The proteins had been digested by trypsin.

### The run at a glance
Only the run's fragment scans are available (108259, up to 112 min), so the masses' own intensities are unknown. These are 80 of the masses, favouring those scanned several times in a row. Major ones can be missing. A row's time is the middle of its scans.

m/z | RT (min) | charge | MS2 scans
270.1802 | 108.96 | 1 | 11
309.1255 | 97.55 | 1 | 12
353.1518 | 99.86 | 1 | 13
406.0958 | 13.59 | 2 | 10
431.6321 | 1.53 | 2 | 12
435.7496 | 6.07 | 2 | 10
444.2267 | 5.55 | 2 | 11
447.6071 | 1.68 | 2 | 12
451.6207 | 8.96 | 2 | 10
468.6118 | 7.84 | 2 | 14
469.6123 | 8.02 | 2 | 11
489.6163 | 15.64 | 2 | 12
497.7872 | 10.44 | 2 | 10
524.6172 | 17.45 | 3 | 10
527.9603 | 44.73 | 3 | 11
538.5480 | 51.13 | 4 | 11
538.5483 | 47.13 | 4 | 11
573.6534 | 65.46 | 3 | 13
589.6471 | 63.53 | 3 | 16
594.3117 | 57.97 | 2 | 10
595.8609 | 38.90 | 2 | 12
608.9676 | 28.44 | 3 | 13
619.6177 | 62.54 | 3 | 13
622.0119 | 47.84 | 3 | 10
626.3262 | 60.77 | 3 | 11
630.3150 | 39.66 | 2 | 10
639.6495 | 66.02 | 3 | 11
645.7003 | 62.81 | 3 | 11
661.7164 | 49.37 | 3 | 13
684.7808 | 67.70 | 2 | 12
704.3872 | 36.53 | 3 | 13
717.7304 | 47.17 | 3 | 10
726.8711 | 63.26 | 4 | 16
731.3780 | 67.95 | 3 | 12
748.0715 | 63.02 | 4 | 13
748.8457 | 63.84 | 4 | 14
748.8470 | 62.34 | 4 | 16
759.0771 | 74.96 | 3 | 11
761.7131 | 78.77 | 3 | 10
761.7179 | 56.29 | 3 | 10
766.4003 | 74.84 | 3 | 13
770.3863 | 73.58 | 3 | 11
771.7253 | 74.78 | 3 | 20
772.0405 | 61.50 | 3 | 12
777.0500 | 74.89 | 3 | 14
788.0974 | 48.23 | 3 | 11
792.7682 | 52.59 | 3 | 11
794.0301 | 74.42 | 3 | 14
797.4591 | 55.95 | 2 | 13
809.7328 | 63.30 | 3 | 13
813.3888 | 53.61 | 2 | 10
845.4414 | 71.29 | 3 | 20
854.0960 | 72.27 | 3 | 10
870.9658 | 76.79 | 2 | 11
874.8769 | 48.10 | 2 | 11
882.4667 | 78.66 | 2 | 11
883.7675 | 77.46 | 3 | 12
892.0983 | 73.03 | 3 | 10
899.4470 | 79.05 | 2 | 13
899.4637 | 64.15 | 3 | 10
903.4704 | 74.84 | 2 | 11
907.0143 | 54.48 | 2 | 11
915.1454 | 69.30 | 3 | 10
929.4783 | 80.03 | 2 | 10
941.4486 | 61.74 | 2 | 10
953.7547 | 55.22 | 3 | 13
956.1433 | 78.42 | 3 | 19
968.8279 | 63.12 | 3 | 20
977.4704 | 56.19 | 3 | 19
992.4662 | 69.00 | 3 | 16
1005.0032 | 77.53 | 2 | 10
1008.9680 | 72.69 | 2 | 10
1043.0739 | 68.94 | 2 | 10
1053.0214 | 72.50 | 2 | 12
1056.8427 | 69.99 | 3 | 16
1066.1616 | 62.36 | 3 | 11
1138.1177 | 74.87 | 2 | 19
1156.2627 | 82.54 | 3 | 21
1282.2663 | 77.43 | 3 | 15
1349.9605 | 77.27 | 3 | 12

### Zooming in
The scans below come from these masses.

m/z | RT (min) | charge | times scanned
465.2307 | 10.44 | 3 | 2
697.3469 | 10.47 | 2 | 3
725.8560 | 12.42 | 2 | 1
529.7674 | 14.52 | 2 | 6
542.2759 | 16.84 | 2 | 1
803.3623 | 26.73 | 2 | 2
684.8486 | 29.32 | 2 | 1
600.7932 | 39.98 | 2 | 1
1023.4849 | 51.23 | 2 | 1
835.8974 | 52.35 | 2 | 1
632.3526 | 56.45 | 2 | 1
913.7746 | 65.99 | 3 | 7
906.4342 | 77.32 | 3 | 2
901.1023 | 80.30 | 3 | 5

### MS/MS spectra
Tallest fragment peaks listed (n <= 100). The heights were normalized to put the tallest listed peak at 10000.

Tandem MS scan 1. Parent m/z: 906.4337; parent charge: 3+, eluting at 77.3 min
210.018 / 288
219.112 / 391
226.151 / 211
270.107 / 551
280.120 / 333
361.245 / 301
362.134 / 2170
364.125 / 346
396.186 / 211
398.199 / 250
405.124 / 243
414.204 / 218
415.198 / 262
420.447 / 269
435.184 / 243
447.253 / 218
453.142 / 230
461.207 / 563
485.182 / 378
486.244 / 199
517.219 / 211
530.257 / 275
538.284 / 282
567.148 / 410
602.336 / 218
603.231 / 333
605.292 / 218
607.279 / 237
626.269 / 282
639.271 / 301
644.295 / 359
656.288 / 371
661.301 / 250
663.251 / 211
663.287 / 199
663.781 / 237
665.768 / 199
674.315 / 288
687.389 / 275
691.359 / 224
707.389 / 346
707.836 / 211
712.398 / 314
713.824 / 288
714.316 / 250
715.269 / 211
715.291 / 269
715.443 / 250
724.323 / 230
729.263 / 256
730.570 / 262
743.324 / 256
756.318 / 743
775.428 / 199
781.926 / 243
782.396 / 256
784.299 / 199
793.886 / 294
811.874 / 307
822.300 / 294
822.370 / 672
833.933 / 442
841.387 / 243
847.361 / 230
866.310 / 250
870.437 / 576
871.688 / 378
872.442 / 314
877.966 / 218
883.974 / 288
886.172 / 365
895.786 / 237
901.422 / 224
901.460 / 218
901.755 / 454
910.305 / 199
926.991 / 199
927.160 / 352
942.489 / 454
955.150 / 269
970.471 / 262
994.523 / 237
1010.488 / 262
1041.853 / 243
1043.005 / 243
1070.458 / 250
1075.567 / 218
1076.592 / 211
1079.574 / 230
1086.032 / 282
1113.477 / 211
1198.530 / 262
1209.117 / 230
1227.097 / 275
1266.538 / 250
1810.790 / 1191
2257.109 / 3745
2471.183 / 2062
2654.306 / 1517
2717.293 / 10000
Leading candidate: M[+15.9949]VDVSDDSLYTTWIGTDSLLEGRK
Probability: 0.90
Fragment ions:
* 219.112 = a2
* 362.134 = b3
* 405.124 = internal SDDS
* 461.207 = b4
* 538.284 = y10++
* 715.443 = y6
* 870.437 = y15++
* 926.991 = y16++
* 1075.567 = y10
* 1227.097 = y22-H2O++
* 2257.109 = y20
* 2471.183 = y22
* 2717.293 = parent

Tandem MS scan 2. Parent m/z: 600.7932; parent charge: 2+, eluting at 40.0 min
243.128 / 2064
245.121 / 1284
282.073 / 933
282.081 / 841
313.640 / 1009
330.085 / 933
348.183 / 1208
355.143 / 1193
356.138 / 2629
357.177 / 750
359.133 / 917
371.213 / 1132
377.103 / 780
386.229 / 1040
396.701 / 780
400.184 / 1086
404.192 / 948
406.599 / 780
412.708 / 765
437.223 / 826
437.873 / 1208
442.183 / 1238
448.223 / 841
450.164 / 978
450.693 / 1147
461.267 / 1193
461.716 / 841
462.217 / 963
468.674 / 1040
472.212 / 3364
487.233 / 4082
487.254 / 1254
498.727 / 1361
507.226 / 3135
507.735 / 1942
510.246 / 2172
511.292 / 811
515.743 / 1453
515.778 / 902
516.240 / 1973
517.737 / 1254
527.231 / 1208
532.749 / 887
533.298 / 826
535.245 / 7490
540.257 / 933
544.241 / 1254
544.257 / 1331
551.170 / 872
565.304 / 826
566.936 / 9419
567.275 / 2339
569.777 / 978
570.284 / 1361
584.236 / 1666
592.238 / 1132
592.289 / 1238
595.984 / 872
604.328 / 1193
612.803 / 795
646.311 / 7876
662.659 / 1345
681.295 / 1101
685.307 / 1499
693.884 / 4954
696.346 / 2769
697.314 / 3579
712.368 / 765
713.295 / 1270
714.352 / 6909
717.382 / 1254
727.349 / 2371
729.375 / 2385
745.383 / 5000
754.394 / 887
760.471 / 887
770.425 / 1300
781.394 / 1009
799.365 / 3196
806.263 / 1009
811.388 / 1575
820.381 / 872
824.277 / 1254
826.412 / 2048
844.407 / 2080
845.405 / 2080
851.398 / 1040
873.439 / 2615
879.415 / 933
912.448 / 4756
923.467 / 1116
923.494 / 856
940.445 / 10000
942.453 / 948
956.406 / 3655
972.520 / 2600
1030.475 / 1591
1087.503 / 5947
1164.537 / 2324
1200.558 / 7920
Leading candidate: IGWDKNPEEL
Probability: 0.99
Fragment ions:
* 243.128 = y2-H2O
* 359.133 = internal GWD
* 461.716 = b8-H2O++
* 462.217 = b8-NH3++
* 472.212 = b4
* 487.233 = y4
* 507.226 = y8-NH3++
* 515.743 = y8++
* 535.245 = b9++
* 544.257 = y9++
* 592.289 = parent-NH3++
* 696.346 = b6-H2O
* 697.314 = b6-NH3
* 714.352 = b6
* 729.375 = y6
* 811.388 = b7
* 844.407 = y7
* 845.405 = y7 M+1
* 912.448 = a8
* 940.445 = b8
* 1030.475 = y8
* 1087.503 = y9

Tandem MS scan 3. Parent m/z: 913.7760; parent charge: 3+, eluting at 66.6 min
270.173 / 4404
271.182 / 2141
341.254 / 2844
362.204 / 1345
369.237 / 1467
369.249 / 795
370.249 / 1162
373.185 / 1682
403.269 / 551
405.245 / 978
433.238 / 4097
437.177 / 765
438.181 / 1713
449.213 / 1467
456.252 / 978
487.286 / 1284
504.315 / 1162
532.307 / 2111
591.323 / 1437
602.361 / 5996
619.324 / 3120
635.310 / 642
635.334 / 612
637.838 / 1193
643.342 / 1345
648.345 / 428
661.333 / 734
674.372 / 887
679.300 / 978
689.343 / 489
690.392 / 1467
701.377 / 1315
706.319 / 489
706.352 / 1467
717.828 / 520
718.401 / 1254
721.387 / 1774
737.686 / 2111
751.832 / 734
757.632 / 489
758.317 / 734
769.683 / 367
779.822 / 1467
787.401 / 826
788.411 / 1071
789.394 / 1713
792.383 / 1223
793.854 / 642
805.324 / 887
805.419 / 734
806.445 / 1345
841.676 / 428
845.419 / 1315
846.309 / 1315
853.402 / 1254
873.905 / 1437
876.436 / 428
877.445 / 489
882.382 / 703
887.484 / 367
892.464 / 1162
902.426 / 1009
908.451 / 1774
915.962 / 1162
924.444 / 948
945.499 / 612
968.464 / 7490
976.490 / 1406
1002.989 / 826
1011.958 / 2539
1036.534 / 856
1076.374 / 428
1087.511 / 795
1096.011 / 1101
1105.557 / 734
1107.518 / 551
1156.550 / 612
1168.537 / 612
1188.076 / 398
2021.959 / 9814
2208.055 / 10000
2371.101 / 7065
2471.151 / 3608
Leading candidate: VAVVYWSSTGNTEAMANAVADGIREK
Probability: 0.90
Fragment ions:
* 341.254 = a4
* 369.249 = b4
* 504.315 = a5
* 532.307 = b5
* 602.361 = y5
* 637.838 = y12++
* 690.392 = a6
* 718.401 = b6
* 787.401 = b7-H2O
* 788.411 = y7
* 805.419 = b7
* 845.419 = y16++
* 887.484 = y8
* 892.464 = b8
* 924.444 = y18++
* 1096.011 = y21-NH3++
* 2021.959 = y20
* 2208.055 = y21
* 2371.101 = y22

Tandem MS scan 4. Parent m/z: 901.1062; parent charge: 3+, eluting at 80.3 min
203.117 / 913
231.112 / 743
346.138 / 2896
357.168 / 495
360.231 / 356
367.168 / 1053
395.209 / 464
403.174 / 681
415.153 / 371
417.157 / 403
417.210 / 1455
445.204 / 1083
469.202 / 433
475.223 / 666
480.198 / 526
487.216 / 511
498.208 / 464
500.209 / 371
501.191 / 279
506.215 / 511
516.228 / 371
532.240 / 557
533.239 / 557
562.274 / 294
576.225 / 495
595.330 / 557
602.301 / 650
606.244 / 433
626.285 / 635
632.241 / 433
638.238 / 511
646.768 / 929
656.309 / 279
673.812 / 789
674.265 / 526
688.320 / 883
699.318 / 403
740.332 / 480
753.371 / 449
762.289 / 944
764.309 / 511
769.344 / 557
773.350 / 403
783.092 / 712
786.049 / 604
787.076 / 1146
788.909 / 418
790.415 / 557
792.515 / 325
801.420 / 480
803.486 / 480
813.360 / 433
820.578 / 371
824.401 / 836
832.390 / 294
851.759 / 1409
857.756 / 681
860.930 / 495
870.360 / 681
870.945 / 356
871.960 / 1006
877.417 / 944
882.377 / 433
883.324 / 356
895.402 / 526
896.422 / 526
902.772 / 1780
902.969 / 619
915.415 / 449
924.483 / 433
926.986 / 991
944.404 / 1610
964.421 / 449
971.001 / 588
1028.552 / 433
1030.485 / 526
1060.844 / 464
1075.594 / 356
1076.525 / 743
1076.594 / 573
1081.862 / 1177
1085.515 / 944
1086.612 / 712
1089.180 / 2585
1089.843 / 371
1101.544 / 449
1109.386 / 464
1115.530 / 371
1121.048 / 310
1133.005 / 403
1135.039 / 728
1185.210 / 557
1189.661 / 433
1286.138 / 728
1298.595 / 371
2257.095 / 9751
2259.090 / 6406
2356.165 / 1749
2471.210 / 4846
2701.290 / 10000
Compared with scan 1, this peptide measures about 15.98 Da lighter. The peaks in common include scan 1's y16++, y20 and y22.
Leading candidate: MVDVSDDSLYTTWIGTDSLLEGRK
Probability: 0.90
Fragment ions:
* 203.117 = a2
* 231.112 = b2
* 346.138 = b3
* 360.231 = y3
* 417.157 = internal DVSD
* 417.210 = a4
* 445.204 = b4
* 532.240 = b5
* 762.289 = b7
* 786.049 = y21+++
* 788.909 = y14++
* 926.986 = y16++
* 944.404 = b9-H2O
* 1075.594 = y10
* 1076.525 = y19-H2O++
* 1085.515 = y19++
* 2257.095 = y20
* 2356.165 = y21
* 2471.210 = y22
* 2701.290 = parent

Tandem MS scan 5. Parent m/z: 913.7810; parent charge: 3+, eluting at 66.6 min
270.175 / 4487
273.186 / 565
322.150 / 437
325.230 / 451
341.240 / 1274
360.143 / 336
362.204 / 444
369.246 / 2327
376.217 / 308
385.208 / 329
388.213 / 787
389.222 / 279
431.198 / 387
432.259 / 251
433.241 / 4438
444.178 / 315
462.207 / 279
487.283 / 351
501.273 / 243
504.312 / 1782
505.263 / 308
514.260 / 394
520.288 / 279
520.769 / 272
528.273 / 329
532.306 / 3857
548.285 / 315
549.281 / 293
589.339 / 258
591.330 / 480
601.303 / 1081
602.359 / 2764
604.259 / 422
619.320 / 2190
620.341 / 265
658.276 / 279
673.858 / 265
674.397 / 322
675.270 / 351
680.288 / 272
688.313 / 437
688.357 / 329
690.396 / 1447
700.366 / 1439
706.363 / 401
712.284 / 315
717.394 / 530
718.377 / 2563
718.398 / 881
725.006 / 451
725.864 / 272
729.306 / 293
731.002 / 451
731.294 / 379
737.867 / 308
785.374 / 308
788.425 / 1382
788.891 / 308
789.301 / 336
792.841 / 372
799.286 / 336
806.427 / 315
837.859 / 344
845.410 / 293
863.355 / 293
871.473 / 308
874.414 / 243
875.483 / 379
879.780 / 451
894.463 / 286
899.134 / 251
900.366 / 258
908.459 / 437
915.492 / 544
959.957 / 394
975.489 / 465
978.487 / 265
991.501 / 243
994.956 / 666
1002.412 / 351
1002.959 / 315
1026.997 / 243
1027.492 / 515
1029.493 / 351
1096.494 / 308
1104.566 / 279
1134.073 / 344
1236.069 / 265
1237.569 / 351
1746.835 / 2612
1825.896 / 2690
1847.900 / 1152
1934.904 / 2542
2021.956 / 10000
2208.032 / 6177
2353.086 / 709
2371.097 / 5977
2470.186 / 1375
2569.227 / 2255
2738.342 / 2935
The same precursor as scan 3 and at about the same time. Shared peaks include that scan's b5, b6, y5, y7, y16++, y20, y21 and y22.
Leading candidate: VAVVYWSSTGNTEAMANAVADGIREK
Probability: 0.99
Fragment ions:
* 362.204 = internal VVY
* 369.246 = b4
* 432.259 = y3
* 433.241 = internal AVVY
* 528.273 = y10-NH3++
* 532.306 = b5
* 548.285 = internal VVYW
* 602.359 = y5
* 690.396 = a6
* 700.366 = y6-NH3
* 717.394 = y6
* 718.398 = b6
* 737.867 = y14++
* 788.425 = y7
* 845.410 = y16++
* 975.489 = b9-H2O
* 1002.959 = y20-NH3++
* 1746.835 = y17
* 1847.900 = y18
* 1934.904 = y19
* 2021.956 = y20
* 2208.032 = y21
* 2353.086 = y22-H2O
* 2371.097 = y22
* 2470.186 = y23
* 2569.227 = y24

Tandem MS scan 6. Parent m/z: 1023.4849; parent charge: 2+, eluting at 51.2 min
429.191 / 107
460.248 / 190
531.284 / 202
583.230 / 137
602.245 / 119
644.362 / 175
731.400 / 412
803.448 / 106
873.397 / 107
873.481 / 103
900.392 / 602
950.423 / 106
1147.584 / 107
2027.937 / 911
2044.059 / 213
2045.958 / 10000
Leading candidate: GEGDIEEGISGEAASLAANQK
Probability: 0.90
Fragment ions:
* 460.248 = y4
* 531.284 = y5
* 583.230 = b6-H2O
* 644.362 = y6
* 731.400 = y7
* 873.481 = y9
* 900.392 = b9
* 2045.958 = parent

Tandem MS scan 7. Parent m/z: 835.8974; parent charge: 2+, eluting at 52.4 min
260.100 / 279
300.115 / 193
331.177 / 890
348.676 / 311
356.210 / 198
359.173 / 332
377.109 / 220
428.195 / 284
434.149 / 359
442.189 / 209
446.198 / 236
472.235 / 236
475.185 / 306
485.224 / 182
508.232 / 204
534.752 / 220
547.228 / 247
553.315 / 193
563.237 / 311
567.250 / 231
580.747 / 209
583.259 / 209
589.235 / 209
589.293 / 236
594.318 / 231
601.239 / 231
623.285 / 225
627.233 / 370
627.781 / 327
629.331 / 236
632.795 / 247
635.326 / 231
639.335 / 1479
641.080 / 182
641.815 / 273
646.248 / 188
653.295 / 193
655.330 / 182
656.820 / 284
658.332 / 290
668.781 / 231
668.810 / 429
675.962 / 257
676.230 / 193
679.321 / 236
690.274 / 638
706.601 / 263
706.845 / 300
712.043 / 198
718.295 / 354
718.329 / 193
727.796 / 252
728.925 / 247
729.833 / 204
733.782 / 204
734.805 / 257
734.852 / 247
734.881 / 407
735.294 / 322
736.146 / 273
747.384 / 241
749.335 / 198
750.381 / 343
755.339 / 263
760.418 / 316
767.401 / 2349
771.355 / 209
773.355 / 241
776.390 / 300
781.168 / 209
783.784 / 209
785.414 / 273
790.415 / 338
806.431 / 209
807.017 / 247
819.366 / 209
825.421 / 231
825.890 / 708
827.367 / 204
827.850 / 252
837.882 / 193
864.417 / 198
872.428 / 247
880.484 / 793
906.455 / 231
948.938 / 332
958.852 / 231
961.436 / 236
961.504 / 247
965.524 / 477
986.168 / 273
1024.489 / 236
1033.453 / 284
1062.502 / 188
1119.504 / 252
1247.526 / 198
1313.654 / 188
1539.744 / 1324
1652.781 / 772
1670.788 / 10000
Leading candidate: MAGVSDETIQSYITR
Probability: 0.99
Fragment ions:
* 331.177 = a4
* 359.173 = b4
* 428.195 = b5-H2O
* 446.198 = b5
* 472.235 = internal ETIQ
* 639.335 = y5
* 656.820 = y11++
* 690.274 = b7
* 734.881 = y13++
* 750.381 = y6-NH3
* 767.401 = y6
* 880.484 = y7
* 1119.504 = b11
* 1539.744 = y14
* 1670.788 = parent

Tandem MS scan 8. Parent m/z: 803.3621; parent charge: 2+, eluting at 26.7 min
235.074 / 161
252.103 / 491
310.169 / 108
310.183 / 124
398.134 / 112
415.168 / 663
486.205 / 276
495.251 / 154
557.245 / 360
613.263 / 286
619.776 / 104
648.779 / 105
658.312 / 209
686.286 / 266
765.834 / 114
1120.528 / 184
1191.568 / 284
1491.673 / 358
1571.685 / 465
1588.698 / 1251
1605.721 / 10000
Leading candidate: NHYAAEYVYNAYK
Probability: 0.99
Fragment ions:
* 252.103 = b2
* 310.169 = y2
* 415.168 = b3
* 486.205 = b4
* 495.251 = y4
* 557.245 = b5
* 613.263 = b10++
* 648.779 = b11++
* 658.312 = y5
* 686.286 = b6
* 1120.528 = y9
* 1191.568 = y10
* 1491.673 = y12
* 1605.721 = parent

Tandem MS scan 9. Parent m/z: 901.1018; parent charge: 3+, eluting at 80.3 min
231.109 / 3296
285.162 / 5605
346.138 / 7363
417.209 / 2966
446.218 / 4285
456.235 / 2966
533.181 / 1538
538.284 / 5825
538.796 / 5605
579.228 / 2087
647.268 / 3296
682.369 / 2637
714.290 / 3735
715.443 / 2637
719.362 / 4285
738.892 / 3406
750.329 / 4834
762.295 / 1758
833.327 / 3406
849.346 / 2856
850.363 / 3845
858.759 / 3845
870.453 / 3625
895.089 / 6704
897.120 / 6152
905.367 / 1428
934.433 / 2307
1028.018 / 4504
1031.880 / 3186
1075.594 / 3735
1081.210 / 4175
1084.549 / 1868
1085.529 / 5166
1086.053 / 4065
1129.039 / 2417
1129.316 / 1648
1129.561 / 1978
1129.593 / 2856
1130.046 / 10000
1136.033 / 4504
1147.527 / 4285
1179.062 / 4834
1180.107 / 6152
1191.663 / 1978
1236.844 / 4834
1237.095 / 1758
Same precursor as scan 4 and at about the same time. The peaks in common include that scan's b3, b7, y10 and y19++.
Leading candidate: MVDVSDDSLYTTWIGTDSLLEGRK
Probability: 0.90
Fragment ions:
* 346.138 = b3
* 538.284 = y10++
* 647.268 = b6
* 715.443 = y6
* 762.295 = b7
* 849.346 = b8
* 870.453 = y15++
* 895.089 = parent-H2O+++
* 1028.018 = y18++
* 1075.594 = y10
* 1085.529 = y19++
* 1129.039 = y20++

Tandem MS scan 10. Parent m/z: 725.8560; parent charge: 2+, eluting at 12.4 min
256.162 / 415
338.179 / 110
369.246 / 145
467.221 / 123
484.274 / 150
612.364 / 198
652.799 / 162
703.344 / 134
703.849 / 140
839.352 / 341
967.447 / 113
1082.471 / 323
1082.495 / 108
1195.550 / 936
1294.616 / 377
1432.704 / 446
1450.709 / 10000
Leading candidate: [+57.0215]-VVIDKNEEEYR
Probability: 0.85
Fragment ions:
* 256.162 = b2
* 338.179 = y2
* 369.246 = b3
* 467.221 = y3
* 484.274 = b4
* 612.364 = b5
* 839.352 = y6
* 967.447 = y7
* 1082.471 = y8
* 1195.550 = y9
* 1294.616 = y10
* 1450.709 = parent

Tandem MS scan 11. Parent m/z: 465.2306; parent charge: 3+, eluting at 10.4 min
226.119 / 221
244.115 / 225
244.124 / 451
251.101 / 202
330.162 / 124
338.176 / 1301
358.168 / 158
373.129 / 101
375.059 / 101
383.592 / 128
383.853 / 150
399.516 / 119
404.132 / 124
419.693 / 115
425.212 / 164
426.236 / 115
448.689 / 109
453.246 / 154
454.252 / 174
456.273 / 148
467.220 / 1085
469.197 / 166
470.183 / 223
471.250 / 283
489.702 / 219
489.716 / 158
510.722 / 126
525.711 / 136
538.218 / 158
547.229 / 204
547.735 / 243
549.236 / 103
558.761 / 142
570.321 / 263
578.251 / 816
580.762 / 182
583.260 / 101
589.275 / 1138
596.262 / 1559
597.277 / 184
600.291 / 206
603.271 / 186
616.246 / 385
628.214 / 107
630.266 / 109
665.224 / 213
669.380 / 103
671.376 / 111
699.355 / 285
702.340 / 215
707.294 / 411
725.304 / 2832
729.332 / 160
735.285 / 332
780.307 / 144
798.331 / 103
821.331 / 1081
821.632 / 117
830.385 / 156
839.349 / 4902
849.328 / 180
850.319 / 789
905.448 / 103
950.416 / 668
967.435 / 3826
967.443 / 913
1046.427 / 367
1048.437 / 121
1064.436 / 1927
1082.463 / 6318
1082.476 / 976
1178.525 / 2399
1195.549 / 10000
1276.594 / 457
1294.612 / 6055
Compared with scan 10, this peptide measures about 57.03 Da lighter. The peaks in common include that scan's y2, y3, y6, y7, y8, y9 and y10.
Leading candidate: VVIDKNEEEYR
Probability: 0.99
Fragment ions:
* 338.176 = y2
* 358.168 = internal DKN
* 373.129 = internal NEE
* 467.220 = y3
* 471.250 = internal IDKN
* 578.251 = y4-H2O
* 589.275 = y9-H2O++
* 596.262 = y4
* 669.380 = b6
* 707.294 = y5-H2O
* 725.304 = y5
* 821.331 = y6-H2O
* 839.349 = y6
* 950.416 = y7-NH3
* 967.443 = y7
* 1064.436 = y8-H2O
* 1082.476 = y8
* 1178.525 = y9-NH3
* 1195.549 = y9
* 1276.594 = y10-H2O
* 1294.612 = y10

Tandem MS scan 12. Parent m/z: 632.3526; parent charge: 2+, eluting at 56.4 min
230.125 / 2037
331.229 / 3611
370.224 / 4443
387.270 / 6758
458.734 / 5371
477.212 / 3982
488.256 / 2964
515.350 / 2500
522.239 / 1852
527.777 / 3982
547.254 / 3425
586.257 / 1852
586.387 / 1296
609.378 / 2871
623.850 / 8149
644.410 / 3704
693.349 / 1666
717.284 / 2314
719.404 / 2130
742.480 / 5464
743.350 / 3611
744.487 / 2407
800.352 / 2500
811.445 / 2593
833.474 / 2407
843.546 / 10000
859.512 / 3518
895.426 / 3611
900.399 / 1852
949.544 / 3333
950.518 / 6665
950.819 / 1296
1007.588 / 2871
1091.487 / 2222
Leading candidate: WAYTVGAAIAIK
Probability: 0.55
Fragment ions:
* 230.125 = a2
* 331.229 = y3
* 515.350 = y5
* 522.239 = b4
* 586.387 = y6
* 623.850 = parent-NH3++
* 742.480 = y8
* 843.546 = y9

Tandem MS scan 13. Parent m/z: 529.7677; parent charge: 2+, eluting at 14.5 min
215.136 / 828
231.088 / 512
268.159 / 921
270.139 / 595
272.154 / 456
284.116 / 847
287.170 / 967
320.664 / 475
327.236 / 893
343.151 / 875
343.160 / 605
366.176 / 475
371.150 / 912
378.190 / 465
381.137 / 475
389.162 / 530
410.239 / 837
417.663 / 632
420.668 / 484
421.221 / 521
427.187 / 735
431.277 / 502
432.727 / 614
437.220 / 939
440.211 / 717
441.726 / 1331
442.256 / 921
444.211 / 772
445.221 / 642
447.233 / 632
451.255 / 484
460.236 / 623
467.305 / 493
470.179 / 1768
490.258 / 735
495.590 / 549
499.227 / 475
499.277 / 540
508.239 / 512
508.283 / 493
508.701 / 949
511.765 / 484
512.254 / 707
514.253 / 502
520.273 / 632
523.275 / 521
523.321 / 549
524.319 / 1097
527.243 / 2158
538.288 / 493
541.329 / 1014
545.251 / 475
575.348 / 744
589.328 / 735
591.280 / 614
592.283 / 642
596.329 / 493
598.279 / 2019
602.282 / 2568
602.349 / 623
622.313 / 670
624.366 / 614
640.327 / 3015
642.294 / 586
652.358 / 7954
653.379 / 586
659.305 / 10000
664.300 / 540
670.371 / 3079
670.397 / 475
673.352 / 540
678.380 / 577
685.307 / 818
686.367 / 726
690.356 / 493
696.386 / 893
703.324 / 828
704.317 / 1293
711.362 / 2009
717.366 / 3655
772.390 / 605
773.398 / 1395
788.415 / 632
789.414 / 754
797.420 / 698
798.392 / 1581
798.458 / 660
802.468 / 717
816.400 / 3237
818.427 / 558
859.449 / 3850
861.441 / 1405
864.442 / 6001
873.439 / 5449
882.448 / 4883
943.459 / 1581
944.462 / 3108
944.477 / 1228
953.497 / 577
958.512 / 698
Leading candidate: ELIKGEPDAS
Probability: 0.99
Fragment ions:
* 215.136 = a2
* 343.160 = y7-H2O++
* 371.150 = y4-H2O
* 389.162 = y4
* 432.727 = b8-H2O++
* 441.726 = b8++
* 523.321 = b5-H2O
* 541.329 = b5
* 652.358 = b6-H2O
* 670.371 = b6
* 685.307 = y7-H2O
* 703.324 = y7
* 798.392 = y8-H2O
* 816.400 = y8
* 864.442 = b8-H2O
* 882.448 = b8

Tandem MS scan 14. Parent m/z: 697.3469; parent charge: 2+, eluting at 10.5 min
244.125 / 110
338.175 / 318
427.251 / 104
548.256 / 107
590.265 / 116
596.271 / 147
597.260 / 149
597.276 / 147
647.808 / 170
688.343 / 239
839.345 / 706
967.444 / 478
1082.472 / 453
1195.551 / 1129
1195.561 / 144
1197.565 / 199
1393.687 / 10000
Same neutral mass as scan 11, in a different charge state and at about the same time. Recurring here: scan 11's y4, y6, y7, y8 and y9.
Leading candidate: VVIDKNEEEYR
Probability: 0.99
Fragment ions:
* 427.251 = b4
* 596.271 = y4
* 647.808 = y10++
* 688.343 = parent-H2O++
* 839.345 = y6
* 967.444 = y7
* 1082.472 = y8
* 1195.561 = y9
* 1393.687 = parent

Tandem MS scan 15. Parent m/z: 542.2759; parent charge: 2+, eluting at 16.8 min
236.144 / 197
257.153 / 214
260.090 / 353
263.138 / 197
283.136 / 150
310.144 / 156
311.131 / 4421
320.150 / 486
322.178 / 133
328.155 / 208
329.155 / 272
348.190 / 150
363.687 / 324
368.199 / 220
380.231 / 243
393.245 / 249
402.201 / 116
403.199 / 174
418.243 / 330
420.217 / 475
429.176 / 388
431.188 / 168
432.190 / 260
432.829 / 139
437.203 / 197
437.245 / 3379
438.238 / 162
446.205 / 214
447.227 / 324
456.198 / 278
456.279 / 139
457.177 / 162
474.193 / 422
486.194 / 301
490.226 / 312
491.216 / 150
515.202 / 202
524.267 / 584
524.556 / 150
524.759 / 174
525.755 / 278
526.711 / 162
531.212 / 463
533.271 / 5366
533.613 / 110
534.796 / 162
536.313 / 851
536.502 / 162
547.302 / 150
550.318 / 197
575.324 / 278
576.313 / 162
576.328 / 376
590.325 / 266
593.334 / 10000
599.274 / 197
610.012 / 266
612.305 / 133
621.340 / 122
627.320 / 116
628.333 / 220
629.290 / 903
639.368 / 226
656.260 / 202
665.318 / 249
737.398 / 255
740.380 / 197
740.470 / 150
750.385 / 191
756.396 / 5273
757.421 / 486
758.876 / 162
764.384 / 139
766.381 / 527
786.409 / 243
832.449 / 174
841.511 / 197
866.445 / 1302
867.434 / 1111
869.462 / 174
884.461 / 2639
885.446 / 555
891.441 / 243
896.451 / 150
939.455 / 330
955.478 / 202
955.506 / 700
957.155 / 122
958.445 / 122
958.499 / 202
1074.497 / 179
Leading candidate: QAQYGVYVR
Probability: 0.99
Fragment ions:
* 257.153 = y2-NH3
* 263.138 = internal VY
* 310.144 = b3-H2O
* 311.131 = b3-NH3
* 328.155 = b3
* 420.217 = y3-NH3
* 437.245 = y3
* 474.193 = b4-NH3
* 491.216 = b4
* 531.212 = b5-NH3
* 533.271 = parent-H2O++
* 536.313 = y4
* 576.313 = y5-NH3
* 593.334 = y5
* 629.290 = b6-H2O
* 756.396 = y6
* 867.434 = y7-NH3
* 884.461 = y7
* 891.441 = b8-H2O
* 955.506 = y8

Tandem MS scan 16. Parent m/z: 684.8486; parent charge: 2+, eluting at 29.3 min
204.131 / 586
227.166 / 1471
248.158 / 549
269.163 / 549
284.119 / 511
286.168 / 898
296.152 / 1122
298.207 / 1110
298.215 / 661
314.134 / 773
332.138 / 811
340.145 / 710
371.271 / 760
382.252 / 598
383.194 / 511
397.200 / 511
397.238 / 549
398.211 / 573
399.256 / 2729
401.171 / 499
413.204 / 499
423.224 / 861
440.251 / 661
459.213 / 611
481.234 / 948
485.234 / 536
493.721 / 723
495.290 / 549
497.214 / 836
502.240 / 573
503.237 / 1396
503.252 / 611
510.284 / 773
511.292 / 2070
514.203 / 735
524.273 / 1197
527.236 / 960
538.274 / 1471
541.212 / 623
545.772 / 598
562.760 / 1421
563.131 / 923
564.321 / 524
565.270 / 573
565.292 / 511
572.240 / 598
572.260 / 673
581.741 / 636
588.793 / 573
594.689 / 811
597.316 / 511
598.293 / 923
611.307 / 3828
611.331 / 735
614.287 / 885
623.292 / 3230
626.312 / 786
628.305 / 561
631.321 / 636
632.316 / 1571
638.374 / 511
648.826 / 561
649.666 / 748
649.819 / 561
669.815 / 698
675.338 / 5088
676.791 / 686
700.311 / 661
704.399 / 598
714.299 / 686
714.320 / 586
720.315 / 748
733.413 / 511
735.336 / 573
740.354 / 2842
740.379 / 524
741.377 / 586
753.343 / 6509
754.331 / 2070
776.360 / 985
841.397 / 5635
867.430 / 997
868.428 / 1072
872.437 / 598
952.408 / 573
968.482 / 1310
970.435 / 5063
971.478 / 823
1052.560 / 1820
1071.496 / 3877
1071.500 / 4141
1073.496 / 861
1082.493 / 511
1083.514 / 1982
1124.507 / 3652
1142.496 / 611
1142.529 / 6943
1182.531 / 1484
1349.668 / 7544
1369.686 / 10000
Leading candidate: LLATETESTTFR
Probability: 0.99
Fragment ions:
* 298.215 = b3
* 399.256 = b4
* 423.224 = y3
* 510.284 = b5-H2O
* 524.273 = y4
* 527.236 = y9-H2O++
* 562.760 = y10-H2O++
* 611.307 = y5
* 611.331 = b6-H2O
* 628.305 = y11++
* 740.354 = y6
* 740.379 = b7-H2O
* 841.397 = y7
* 970.435 = y8
* 1071.496 = y9
* 1124.507 = y10-H2O
* 1142.529 = y10

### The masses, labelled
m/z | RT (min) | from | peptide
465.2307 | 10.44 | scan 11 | VVIDKNEEEYR
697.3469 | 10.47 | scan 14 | VVIDKNEEEYR
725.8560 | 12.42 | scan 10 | [+57.0215]-VVIDKNEEEYR
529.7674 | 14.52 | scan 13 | ELIKGEPDAS
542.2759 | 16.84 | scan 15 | QAQYGVYVR
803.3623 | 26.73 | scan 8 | NHYAAEYVYNAYK
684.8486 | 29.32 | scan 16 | LLATETESTTFR
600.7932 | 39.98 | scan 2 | IGWDKNPEEL
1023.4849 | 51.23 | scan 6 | GEGDIEEGISGEAASLAANQK
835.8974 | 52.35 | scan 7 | MAGVSDETIQSYITR
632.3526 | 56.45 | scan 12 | WAYTVGAAIAIK (uncertain)
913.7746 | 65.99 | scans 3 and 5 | VAVVYWSSTGNTEAMANAVADGIREK
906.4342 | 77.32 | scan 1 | M[+15.9949]VDVSDDSLYTTWIGTDSLLEGRK
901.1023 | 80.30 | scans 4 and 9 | MVDVSDDSLYTTWIGTDSLLEGRK